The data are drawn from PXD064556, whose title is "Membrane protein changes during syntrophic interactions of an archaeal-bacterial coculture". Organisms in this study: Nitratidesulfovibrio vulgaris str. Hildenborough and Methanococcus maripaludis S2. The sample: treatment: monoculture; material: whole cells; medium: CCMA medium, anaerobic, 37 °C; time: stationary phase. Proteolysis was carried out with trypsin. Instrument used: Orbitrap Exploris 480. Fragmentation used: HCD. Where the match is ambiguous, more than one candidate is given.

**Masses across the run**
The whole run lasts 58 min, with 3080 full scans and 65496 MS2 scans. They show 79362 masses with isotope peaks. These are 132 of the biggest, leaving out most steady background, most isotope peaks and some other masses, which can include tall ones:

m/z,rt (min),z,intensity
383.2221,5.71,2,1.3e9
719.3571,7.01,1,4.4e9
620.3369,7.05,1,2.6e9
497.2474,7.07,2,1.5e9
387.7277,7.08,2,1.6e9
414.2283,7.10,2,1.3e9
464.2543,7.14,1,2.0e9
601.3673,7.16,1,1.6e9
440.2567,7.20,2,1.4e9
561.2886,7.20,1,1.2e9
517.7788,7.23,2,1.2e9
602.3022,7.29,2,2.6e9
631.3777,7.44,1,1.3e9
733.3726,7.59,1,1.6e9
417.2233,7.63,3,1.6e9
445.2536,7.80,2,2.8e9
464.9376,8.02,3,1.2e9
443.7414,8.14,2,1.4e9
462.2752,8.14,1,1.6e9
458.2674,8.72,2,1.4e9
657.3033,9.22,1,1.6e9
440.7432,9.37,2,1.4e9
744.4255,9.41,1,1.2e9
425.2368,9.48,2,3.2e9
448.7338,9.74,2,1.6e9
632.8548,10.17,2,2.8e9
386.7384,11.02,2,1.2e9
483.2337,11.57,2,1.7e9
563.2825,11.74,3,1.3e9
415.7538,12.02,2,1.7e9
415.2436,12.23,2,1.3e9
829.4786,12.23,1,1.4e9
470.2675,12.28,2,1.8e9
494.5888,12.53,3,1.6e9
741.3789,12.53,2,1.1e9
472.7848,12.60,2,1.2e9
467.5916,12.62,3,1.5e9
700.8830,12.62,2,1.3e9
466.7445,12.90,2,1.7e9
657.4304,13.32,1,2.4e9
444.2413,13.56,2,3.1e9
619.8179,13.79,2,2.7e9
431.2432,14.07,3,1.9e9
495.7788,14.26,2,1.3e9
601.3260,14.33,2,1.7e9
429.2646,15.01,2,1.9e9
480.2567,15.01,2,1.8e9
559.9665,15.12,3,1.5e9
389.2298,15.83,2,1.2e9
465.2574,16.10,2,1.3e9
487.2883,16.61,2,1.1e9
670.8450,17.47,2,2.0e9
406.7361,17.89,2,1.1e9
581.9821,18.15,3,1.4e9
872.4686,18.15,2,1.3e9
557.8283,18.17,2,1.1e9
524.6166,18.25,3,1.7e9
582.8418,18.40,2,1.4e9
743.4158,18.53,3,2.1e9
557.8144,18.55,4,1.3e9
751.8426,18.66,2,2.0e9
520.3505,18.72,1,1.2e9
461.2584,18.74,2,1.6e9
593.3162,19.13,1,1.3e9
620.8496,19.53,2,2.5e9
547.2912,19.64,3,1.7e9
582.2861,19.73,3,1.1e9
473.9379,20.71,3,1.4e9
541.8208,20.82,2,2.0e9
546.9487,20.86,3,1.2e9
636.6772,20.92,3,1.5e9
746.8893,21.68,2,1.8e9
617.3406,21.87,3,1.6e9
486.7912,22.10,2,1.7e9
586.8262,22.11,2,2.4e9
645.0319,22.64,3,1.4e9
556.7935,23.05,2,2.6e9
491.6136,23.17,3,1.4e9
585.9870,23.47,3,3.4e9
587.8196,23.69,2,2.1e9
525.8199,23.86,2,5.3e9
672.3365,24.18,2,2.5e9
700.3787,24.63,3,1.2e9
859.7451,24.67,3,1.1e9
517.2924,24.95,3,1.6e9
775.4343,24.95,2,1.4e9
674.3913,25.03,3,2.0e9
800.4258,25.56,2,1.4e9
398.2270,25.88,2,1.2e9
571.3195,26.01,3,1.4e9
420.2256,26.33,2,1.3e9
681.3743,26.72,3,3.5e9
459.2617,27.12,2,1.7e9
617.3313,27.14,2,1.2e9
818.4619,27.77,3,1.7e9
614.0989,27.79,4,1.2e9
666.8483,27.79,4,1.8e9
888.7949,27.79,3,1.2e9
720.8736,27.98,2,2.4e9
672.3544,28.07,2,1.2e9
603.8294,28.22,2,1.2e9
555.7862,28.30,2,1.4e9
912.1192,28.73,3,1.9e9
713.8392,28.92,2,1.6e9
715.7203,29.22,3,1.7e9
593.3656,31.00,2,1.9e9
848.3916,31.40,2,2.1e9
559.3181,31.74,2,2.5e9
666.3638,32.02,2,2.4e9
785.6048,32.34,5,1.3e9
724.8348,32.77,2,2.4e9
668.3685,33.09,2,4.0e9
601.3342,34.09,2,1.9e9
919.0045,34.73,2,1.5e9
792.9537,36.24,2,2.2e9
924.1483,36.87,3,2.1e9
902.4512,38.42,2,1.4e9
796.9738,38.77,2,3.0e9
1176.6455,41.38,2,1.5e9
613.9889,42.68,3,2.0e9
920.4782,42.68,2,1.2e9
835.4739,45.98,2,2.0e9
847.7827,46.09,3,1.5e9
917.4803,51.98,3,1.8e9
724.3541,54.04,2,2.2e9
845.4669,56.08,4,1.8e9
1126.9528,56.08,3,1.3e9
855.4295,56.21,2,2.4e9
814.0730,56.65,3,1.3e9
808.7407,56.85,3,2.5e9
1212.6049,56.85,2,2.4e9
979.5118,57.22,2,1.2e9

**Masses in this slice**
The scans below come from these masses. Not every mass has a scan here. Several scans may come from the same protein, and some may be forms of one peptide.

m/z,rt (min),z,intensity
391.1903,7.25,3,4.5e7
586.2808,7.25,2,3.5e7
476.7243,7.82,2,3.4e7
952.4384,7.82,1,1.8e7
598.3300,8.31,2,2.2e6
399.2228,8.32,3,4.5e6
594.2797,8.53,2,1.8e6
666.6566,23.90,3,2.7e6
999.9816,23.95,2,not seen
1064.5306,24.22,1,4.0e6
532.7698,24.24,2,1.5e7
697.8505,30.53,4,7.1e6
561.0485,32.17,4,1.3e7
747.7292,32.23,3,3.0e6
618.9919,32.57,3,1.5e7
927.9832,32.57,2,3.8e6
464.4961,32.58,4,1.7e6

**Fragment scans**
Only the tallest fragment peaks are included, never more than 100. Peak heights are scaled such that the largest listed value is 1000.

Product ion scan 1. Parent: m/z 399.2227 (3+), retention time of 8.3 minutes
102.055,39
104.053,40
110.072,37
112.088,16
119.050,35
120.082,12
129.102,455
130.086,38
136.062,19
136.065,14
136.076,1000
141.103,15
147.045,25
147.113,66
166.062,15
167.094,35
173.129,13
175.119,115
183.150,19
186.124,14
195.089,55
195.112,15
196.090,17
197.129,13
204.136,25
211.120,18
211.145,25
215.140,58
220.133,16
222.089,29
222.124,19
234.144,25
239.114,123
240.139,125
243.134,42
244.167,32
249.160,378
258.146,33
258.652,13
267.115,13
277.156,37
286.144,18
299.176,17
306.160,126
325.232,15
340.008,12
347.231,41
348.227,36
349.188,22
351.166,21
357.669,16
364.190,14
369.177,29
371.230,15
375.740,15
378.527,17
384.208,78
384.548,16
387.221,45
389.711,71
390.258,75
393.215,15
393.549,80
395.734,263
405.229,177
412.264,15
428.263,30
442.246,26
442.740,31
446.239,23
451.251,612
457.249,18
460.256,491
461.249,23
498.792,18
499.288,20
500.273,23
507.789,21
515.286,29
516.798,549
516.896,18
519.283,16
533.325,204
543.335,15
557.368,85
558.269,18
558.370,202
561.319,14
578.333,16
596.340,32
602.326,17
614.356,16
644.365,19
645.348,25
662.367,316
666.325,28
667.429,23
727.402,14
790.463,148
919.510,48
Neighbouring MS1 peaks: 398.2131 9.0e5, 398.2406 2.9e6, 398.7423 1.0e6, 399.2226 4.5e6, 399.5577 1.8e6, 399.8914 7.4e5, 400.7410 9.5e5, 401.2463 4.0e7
Assignments:
175.119: y1
306.160: y2
405.229: y3
533.325: y4
662.367: y5
790.463: y6
395.734: y6^2+
919.510: y7
460.256: y7^2+
516.798: y8^2+
277.156: b2
258.652: y4-NH3^2+
387.221: y6-NH3^2+
451.251: y7-H2O^2+
507.789: y8-H2O^2+
249.160: a2
393.215: p-H2O^3+
393.549: p-NH3^3+
215.140: int. IE-CO
243.134: int. IE
258.146: int. EK
371.230: int. IEK
500.273: int. IEKE
515.286: int. EKEK
102.055: imm(E)
104.053: imm(M)
112.088: imm(R-NH3)
136.076: imm(Y)
Best candidate: YIEKEKVMR
Confidence: confident

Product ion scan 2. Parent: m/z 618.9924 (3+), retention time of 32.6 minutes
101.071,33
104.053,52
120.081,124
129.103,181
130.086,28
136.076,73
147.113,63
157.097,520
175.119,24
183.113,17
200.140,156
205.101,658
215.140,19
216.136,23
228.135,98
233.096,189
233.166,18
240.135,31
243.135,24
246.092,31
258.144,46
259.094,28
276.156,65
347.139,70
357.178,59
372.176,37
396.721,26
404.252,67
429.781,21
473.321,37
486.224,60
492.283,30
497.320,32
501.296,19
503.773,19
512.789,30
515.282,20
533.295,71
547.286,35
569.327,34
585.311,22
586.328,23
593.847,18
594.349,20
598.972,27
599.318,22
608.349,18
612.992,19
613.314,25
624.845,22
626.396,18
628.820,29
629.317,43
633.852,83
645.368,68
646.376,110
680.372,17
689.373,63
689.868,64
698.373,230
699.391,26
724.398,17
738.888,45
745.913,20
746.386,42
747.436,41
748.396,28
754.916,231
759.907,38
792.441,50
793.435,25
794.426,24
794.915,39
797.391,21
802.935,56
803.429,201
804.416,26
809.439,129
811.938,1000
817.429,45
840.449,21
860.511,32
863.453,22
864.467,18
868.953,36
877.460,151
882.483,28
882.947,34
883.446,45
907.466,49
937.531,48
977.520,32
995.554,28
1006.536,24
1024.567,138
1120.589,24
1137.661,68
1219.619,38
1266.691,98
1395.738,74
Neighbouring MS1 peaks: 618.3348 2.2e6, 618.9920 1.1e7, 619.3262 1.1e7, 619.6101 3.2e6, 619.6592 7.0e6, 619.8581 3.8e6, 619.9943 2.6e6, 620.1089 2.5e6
Assignments:
147.113: y1
276.156: y2
404.252: y3
533.295: y4
646.376: y5
809.439: y6
937.531: y7
1024.567: y8
512.789: y8^2+
1137.661: y9
569.327: y9^2+
1266.691: y10
633.852: y10^2+
1395.738: y11
698.373: y11^2+
754.916: y12^2+
811.938: y13^2+
877.460: y14^2+
585.311: y14^3+
233.096: b2
347.139: b3
129.103: y1-H2O
130.086: y1-NH3
258.144: y2-H2O
515.282: y4-H2O
624.845: y10-H2O^2+
689.373: y11-H2O^2+
745.913: y12-H2O^2+
802.935: y13-H2O^2+
803.429: y13-NH3^2+
205.101: a2
612.992: p-H2O^3+
613.314: p-NH3^3+
200.140: int. NL-CO
215.140: int. LE-CO
216.136: int. SK
228.135: int. NL
243.135: int. LE
246.092: int. MN
259.094: int. EE
357.178: int. NLE
372.176: int. LEE
486.224: int. NLEE
492.283: int. LSKY
104.053: imm(M)
136.076: imm(Y)
689.868: y11-H2O^2+ 13C
Best candidate: TMNLEELSKYIEKEK
Confidence: confident
Probable second peptide in the scan: IRVKEIFDNVYSVDFGDGLKR, 4+, precursor 618.34. Ions: y1 175.119, y4 473.321, b5 626.396, y6 645.368, y7 792.441, y8 907.466, y9 1006.536

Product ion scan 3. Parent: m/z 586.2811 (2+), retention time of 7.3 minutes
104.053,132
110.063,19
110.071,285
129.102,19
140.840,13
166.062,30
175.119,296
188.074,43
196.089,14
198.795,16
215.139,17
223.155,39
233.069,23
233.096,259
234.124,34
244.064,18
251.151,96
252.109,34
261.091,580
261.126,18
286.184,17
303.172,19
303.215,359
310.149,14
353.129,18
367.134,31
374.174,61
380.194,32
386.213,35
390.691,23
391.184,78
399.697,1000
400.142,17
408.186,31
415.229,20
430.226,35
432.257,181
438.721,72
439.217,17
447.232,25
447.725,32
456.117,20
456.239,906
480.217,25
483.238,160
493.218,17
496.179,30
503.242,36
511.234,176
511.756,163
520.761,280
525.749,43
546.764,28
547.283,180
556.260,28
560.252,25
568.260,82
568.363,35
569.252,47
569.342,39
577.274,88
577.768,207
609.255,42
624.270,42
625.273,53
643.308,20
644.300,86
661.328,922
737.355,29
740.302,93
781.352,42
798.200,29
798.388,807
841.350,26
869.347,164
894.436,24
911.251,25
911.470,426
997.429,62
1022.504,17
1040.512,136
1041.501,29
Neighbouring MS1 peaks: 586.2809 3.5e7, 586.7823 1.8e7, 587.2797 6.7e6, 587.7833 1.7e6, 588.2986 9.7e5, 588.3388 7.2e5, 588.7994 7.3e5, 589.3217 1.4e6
Assignments:
175.119: y1
303.215: y2
432.257: y3
547.283: y4
661.328: y5
798.388: y6
399.697: y6^2+
911.470: y7
456.239: y7^2+
1040.512: y8
520.761: y8^2+
261.091: b2
374.174: b3
511.234: b4
625.273: b5
740.302: b6
869.347: b7
286.184: y2-NH3
415.229: y3-NH3
644.300: y5-NH3
390.691: y6-H2O^2+
391.184: y6-NH3^2+
894.436: y7-NH3
447.232: y7-H2O^2+
447.725: y7-NH3^2+
1022.504: y8-H2O
511.756: y8-H2O^2+
233.096: a2
483.238: a4
841.350: a7
577.274: p-H2O^2+
577.768: p-NH3^2+
223.155: int. LH-CO
251.151: int. LH
252.109: int. HN
367.134: int. HND
380.194: int. ELH
496.179: int. HNDE
104.053: imm(M)
110.071: imm(H)
Best candidate: MELHNDEKR
Confidence: confident

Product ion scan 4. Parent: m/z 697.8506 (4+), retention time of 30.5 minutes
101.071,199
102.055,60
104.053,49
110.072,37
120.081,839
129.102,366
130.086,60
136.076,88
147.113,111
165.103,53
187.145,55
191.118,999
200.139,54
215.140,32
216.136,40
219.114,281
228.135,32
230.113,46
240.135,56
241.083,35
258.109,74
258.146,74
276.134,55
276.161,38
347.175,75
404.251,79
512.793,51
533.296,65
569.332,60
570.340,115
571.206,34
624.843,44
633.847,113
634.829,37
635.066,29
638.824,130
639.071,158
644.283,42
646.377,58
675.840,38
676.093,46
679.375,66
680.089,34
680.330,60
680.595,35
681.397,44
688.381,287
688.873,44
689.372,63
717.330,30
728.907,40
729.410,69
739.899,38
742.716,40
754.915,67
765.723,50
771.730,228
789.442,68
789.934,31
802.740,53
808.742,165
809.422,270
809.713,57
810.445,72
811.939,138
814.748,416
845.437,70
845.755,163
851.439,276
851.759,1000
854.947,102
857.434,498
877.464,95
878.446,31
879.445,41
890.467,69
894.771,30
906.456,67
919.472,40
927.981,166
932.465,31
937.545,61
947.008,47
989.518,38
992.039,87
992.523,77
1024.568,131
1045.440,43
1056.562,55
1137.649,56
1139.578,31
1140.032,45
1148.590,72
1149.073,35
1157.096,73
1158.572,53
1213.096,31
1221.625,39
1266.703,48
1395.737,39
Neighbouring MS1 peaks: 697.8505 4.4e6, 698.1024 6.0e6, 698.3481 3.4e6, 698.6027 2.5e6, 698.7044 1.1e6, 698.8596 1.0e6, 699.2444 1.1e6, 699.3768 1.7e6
Relative to scan 2, this peptide measures about 933.42 Da heavier. Shared peaks include that scan's y9, y9^2+, y10, y10^2+, y11, y12^2+, y13^2+ and y14^2+.
Assignments:
147.113: y1
276.161: y2
404.251: y3
533.296: y4
646.377: y5
216.136: y5^3+
937.545: y7
1024.568: y8
512.793: y8^2+
1137.649: y9
569.332: y9^2+
1266.703: y10
633.847: y10^2+
1395.737: y11
754.915: y12^2+
811.939: y13^2+
877.464: y14^2+
927.981: y15^2+
992.039: y16^2+
1056.562: y17^2+
742.716: y18^3+
1157.096: y19^2+
771.730: y19^3+
1221.625: y20^2+
814.748: y20^3+
857.434: y21^3+
906.456: y22^3+
680.089: y22^4+
219.114: b2
347.175: b3
129.102: y1-H2O
130.086: y1-NH3
258.146: y2-H2O
624.843: y10-H2O^2+
689.372: y11-H2O^2+
919.472: y15-NH3^2+
1148.590: y19-NH3^2+
1213.096: y20-NH3^2+
191.118: a2
200.139: int. NL-CO
228.135: int. NL
230.113: int. QE-CO
258.109: int. QE
276.134: int. FQ
101.071: imm(Q)
102.055: imm(E)
104.053: imm(M)
120.081: imm(F)
136.076: imm(Y)
Best candidate: AFQESNEKTMNLEELSKYIEKEK
Confidence: confident

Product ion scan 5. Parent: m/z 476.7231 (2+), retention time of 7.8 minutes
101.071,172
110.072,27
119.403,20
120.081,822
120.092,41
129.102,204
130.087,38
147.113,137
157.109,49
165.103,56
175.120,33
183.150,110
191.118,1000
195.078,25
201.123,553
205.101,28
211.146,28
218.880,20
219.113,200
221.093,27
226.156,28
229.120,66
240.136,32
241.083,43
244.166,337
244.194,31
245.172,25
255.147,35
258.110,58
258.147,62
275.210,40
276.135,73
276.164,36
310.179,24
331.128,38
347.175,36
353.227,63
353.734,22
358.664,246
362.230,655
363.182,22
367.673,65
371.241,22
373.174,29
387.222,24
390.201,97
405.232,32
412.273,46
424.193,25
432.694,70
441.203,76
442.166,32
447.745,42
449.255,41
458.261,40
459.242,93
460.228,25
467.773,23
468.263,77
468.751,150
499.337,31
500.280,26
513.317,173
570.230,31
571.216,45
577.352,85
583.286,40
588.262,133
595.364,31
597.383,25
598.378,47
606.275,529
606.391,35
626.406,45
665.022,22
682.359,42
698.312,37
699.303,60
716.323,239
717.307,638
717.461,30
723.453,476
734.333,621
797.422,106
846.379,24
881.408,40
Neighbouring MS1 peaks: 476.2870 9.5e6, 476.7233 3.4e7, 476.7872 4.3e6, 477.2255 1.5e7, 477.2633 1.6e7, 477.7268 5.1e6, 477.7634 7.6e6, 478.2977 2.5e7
Relative to scan 4, the neutral mass is about 1835.94 Da lighter. The peaks in common include scan 4's b2, b3 and y1.
Assignments:
147.113: y1
390.201: y3
606.275: y5
734.333: y6
367.673: y6^2+
881.408: y7
441.203: y7^2+
219.113: b2
347.175: b3
129.102: y1-H2O
130.087: y1-NH3
258.147: y2-H2O
373.174: y3-NH3
588.262: y5-H2O
716.323: y6-H2O
717.307: y6-NH3
358.664: y6-H2O^2+
432.694: y7-NH3^2+
191.118: a2
258.110: int. QE
276.135: int. FQ
331.128: int. ESN
101.071: imm(Q)
120.081: imm(F)
Best candidate: AFQESNEK
Confidence: confident

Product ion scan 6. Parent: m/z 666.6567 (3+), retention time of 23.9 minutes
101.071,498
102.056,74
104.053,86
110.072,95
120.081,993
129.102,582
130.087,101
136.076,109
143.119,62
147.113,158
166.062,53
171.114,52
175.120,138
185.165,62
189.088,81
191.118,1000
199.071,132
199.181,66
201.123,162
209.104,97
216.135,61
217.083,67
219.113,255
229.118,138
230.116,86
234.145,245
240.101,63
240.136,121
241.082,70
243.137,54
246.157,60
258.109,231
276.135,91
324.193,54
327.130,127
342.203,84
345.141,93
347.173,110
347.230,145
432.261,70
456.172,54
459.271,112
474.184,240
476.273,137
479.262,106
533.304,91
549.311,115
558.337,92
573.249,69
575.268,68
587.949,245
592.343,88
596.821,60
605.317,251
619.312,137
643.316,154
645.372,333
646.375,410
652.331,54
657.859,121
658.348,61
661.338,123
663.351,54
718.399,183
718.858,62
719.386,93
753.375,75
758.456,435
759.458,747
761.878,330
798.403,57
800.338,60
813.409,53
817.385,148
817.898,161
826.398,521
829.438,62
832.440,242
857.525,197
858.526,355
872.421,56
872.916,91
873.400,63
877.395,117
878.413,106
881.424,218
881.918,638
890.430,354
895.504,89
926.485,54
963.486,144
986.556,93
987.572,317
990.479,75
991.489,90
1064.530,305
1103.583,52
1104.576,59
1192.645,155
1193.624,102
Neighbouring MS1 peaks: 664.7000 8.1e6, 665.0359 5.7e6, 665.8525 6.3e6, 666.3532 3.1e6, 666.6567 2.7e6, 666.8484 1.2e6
Compared with scan 4, the neutral mass is about 790.43 Da lighter. Shared peaks include scan 4's b2, b3 and y1. Moved by the same mass, divided by the ion's charge: scan 4's y8 to 234.145 (y2 here), y9 to 347.230 (y3 here), y10 to 476.273 (y4 here), y11 to 605.317 (y5 here), y16^2+ to 596.821 (y10^2+ here).
Assignments:
147.113: y1
234.145: y2
347.230: y3
476.273: y4
605.317: y5
718.399: y6
832.440: y7
963.486: y8
1064.530: y9
596.821: y10^2+
661.338: y11^2+
761.878: y13^2+
826.398: y14^2+
890.430: y15^2+
219.113: b2
347.173: b3
129.102: y1-H2O
130.087: y1-NH3
216.135: y2-H2O
652.331: y11-H2O^2+
817.385: y14-H2O^2+
881.424: y15-H2O^2+
881.918: y15-NH3^2+
191.118: a2
201.123: int. LS
230.116: int. QE-CO
243.137: int. LE
258.109: int. QE
276.135: int. FQ
101.071: imm(Q)
102.056: imm(E)
104.053: imm(M)
120.081: imm(F)
Best candidate: AFQESNEKTMNLEELSK
Confidence: confident
Probable second peptide in the scan: DTQEVLSVNVAR, 2+, precursor 665.85. Ions: y1 175.120, b2 217.083, y2 246.157, b3 345.141, y4 459.271, b4 474.184, y5 558.337, b5 573.249, y6 645.372, y7 758.456, y8 857.525

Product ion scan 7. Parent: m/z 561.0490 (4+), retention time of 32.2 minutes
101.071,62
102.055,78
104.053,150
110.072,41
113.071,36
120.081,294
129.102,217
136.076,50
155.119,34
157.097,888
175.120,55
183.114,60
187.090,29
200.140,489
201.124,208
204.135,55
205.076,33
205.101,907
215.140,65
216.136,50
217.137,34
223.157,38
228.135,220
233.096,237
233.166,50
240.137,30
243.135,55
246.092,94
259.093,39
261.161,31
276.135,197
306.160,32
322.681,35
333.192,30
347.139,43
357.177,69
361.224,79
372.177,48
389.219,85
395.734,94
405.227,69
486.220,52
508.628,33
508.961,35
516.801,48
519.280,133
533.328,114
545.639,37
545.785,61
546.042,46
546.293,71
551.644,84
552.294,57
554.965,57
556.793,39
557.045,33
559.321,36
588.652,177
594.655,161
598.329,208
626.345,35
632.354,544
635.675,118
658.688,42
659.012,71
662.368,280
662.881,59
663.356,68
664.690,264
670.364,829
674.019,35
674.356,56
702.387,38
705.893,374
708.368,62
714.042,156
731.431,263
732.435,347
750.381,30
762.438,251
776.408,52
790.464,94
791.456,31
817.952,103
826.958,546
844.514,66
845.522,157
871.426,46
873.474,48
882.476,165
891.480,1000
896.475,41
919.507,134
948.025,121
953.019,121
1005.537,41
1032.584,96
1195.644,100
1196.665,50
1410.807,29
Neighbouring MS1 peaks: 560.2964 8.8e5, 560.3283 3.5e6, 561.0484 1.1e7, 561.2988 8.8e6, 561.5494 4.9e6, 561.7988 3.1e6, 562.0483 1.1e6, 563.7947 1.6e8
Compared with scan 2, the neutral mass is about 386.21 Da heavier. The peaks in common include that scan's b2 and b3. Moved by the same mass: that scan's y1 to 533.328 (y4 here), y2 to 662.368 (y5 here), y3 to 790.464 (y6 here), y4 to 919.507 (y7 here), y5 to 1032.584 (y8 here).
Assignments:
175.120: y1
306.160: y2
405.227: y3
533.328: y4
662.368: y5
790.464: y6
395.734: y6^2+
919.507: y7
1032.584: y8
516.801: y8^2+
1195.644: y9
598.329: y9^2+
705.893: y11^2+
762.438: y12^2+
508.628: y12^3+
826.958: y13^2+
551.644: y13^3+
891.480: y14^2+
594.655: y14^3+
948.025: y15^2+
632.354: y15^3+
670.364: y16^3+
714.042: y17^3+
233.096: b2
347.139: b3
322.681: y5-H2O^2+
817.952: y13-H2O^2+
882.476: y14-H2O^2+
205.101: a2
556.793: p-NH3^4+
183.114: int. LS-H2O
200.140: int. NL-CO
201.124: int. LS
215.140: int. LE-CO
216.136: int. SK
228.135: int. NL
243.135: int. LE
246.092: int. MN
259.093: int. EE
357.177: int. NLE
372.177: int. LEE
486.220: int. NLEE
102.055: imm(E)
104.053: imm(M)
136.076: imm(Y)
508.961: y12^3+ 13C
557.045: p-NH3^4+ 13C
Best candidate: TMNLEELSKYIEKEKVMR
Confidence: confident

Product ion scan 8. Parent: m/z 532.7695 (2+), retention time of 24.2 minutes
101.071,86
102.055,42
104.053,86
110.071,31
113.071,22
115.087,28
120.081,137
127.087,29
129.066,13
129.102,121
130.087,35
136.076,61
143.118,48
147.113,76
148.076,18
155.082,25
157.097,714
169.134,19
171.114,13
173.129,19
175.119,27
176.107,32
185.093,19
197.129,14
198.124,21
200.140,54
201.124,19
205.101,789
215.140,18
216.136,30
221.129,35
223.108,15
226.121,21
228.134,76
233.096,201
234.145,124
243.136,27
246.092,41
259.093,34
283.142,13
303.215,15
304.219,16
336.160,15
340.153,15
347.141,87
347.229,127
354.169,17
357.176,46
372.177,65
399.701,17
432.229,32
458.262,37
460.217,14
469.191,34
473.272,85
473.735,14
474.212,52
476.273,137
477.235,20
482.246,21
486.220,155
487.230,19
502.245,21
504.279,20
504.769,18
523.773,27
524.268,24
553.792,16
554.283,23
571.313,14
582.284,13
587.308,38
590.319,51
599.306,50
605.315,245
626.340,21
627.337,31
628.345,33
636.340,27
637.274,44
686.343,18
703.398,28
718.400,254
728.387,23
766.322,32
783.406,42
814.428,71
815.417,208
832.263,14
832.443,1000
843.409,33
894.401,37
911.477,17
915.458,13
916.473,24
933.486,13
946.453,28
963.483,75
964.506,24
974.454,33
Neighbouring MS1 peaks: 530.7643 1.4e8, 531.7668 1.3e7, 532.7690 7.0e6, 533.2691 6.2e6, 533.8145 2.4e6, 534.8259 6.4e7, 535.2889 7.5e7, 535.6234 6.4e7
Compared with scan 2, the neutral mass is about 790.43 Da lighter. The peaks in common include that scan's b2, b3 and y1. Moved by the same mass, divided by the ion's charge: that scan's y9 to 347.229 (y3 here), y11 to 605.315 (y5 here), y14^2+ to 482.246 (y8^2+ here).
Assignments:
147.113: y1
234.145: y2
347.229: y3
476.273: y4
605.315: y5
718.400: y6
832.443: y7
963.483: y8
482.246: y8^2+
233.096: b2
347.141: b3
129.102: y1-H2O
130.087: y1-NH3
216.136: y2-H2O
458.262: y4-H2O
587.308: y5-H2O
814.428: y7-H2O
815.417: y7-NH3
946.453: y8-NH3
473.735: y8-NH3^2+
205.101: a2
173.129: int. LS-CO
200.140: int. NL-CO
201.124: int. LS
215.140: int. LE-CO
228.134: int. NL
243.136: int. LE
246.092: int. MN
259.093: int. EE
354.169: int. LEE-H2O
357.176: int. NLE
372.177: int. LEE
486.220: int. NLEE
102.055: imm(E)
104.053: imm(M)
Best candidate: TMNLEELSK
Confidence: confident

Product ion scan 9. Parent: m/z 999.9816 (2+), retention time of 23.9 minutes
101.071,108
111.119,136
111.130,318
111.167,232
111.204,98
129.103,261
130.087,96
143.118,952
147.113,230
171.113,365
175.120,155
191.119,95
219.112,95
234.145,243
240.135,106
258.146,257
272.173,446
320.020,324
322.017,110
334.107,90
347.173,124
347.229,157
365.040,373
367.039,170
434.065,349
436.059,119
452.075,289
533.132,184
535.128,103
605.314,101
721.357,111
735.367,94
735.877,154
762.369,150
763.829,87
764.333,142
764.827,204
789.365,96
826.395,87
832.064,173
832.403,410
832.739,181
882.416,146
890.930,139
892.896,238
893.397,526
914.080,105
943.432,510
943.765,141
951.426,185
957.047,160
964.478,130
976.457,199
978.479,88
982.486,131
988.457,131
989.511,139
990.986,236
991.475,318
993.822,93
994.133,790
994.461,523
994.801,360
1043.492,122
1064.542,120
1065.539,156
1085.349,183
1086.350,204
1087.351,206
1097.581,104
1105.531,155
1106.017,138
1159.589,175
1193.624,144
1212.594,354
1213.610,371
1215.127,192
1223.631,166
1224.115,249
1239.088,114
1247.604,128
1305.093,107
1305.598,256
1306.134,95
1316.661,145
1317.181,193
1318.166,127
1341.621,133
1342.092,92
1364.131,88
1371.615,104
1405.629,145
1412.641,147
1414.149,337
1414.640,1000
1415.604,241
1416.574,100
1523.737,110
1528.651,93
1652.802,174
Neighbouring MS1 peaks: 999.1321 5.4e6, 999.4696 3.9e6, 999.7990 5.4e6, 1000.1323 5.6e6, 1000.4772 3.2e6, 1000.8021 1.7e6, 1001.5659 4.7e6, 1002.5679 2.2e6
Assignments:
147.113: y1
234.145: y2
347.229: y3
605.314: y5
964.478: y8
1193.624: y10
1523.737: y13
762.369: y13^2+
890.930: y15^2+
219.112: b2
347.173: b3
129.103: y1-H2O
130.087: y1-NH3
882.416: y15-NH3^2+
191.119: a2
991.475: p-NH3^2+
101.071: imm(Q)
Best candidate: AFQESNEKTMN(deam)LEELSK
Confidence: possible

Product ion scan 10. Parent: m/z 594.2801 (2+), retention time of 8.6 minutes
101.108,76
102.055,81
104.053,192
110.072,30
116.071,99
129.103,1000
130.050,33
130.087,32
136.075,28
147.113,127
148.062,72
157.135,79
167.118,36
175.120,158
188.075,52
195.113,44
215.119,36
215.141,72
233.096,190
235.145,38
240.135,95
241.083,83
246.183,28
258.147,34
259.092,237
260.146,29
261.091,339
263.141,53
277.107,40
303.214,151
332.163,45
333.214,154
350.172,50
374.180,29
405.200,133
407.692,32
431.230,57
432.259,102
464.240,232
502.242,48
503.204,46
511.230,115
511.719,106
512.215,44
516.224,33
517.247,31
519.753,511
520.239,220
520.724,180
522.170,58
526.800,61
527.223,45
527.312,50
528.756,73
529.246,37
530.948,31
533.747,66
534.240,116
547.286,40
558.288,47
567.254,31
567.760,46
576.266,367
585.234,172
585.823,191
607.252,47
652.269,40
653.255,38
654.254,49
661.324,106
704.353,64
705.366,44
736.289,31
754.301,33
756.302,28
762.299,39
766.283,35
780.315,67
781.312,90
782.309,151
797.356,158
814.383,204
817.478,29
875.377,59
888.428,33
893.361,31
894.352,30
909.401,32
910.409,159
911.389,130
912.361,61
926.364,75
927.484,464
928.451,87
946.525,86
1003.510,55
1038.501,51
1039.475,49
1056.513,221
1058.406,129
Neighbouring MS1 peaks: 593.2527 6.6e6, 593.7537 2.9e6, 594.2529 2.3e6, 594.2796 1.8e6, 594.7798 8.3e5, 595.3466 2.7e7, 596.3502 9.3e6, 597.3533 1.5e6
Against scan 3, this peptide measures about 16.00 Da heavier. The peaks in common include scan 3's b2, b3, y1, y2, y3, y4 and y5. Shifted by that mass, divided by the ion's charge: scan 3's b4 to 527.223, b6 to 756.302, y6 to 814.383, y6^2+ to 407.692, y7^2+ to 464.240.
Assignments:
175.120: y1
303.214: y2
432.259: y3
547.286: y4
661.324: y5
814.383: y6
407.692: y6^2+
464.240: y7^2+
1056.513: y8
528.756: y8^2+
261.091: b2
374.180: b3
527.223: b4
756.302: b6
797.356: y6-NH3
1038.501: y8-H2O
1039.475: y8-NH3
519.753: y8-H2O^2+
520.239: y8-NH3^2+
233.096: a2
101.108: imm(K)
102.055: imm(E)
104.053: imm(M)
110.072: imm(H)
Best candidate: MELH(ox)NDEKR
Confidence: confident

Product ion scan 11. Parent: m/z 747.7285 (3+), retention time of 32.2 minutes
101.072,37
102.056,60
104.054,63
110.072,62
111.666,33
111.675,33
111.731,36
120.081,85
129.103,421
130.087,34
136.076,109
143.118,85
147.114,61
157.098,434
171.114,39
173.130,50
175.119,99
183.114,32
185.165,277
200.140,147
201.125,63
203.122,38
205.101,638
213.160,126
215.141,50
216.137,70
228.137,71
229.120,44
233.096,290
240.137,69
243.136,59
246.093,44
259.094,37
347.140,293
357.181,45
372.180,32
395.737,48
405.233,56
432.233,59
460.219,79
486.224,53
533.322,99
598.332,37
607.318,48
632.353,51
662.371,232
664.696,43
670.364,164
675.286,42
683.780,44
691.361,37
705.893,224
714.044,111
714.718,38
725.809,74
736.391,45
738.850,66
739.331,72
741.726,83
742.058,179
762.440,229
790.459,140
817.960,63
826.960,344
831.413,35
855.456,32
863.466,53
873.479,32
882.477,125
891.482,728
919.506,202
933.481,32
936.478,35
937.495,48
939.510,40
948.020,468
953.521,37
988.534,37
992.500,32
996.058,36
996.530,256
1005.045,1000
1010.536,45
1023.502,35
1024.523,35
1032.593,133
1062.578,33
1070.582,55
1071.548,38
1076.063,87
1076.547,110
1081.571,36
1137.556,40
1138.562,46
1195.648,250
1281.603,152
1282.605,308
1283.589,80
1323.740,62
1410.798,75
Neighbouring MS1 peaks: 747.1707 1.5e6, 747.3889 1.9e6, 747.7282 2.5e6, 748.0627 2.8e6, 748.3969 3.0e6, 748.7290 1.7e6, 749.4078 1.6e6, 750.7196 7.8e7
The same neutral mass as scan 7, in a different charge state and at about the same time. The peaks in common include scan 7's y11^2+, y12^2+, y13^2+, y14^2+, y15^2+, y15^3+, y16^3+ and y17^3+.
Assignments:
175.119: y1
405.233: y3
533.322: y4
662.371: y5
790.459: y6
395.737: y6^2+
919.506: y7
1032.593: y8
1195.648: y9
598.332: y9^2+
1323.740: y10
1410.798: y11
705.893: y11^2+
762.440: y12^2+
826.960: y13^2+
891.482: y14^2+
948.020: y15^2+
632.353: y15^3+
1005.045: y16^2+
670.364: y16^3+
1070.582: y17^2+
714.044: y17^3+
233.096: b2
347.140: b3
460.219: b4
817.960: y13-H2O^2+
882.477: y14-H2O^2+
939.510: y15-NH3^2+
996.530: y16-NH3^2+
205.101: a2
432.233: a4
741.726: p-H2O^3+
742.058: p-NH3^3+
173.130: int. LS-CO
183.114: int. LS-H2O
200.140: int. NL-CO
201.125: int. LS
215.141: int. LE-CO
216.137: int. SK
228.137: int. NL
243.136: int. LE
246.093: int. MN
259.094: int. EE
357.181: int. NLE
372.180: int. LEE
486.224: int. NLEE
102.056: imm(E)
104.054: imm(M)
136.076: imm(Y)
Best candidate: TMNLEELSKYIEKEKVMR
Confidence: confident
Probable second peptide in the scan: IVSGGGSTEVELSMK, 2+, precursor 747.38. Ions: y1 147.114, b2 213.160, y5 607.318, y8 936.478, y9 1023.502, y11 1137.556, y13 1281.603

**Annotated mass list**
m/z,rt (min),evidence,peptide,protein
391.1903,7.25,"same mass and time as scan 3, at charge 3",MELHNDEKR,pheS
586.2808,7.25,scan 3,MELHNDEKR,pheS
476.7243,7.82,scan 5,AFQESNEK,pheS
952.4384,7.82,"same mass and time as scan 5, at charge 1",AFQESNEK,pheS
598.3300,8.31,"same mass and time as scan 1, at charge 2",YIEKEKVMR,pheS
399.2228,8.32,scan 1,YIEKEKVMR,pheS
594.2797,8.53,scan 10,MELH(ox)NDEKR,pheS
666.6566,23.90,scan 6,AFQESNEKTMNLEELSK,pheS
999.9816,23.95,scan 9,AFQESNEKTMN(deam)LEELSK (only a guess),"pheS, if the peptide is right"
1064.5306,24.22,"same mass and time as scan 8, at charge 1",TMNLEELSK,pheS
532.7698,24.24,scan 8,TMNLEELSK,pheS
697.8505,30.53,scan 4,AFQESNEKTMNLEELSKYIEKEK,pheS
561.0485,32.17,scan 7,TMNLEELSKYIEKEKVMR,pheS
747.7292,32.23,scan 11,TMNLEELSKYIEKEKVMR,pheS
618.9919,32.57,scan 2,TMNLEELSKYIEKEK,pheS
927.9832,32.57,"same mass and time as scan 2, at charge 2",TMNLEELSKYIEKEK,pheS
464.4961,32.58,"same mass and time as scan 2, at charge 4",TMNLEELSKYIEKEK,pheS

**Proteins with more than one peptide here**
- Scans 1, 2, 3, 4, 5, 6, 7, 8, 10 and 11: 8 peptides of Phenylalanine--tRNA ligase alpha subunit (pheS, Q6LX56). These scans cover residues 1-9 and 13-38 of its 500 residues. Scan 9 may belong here too.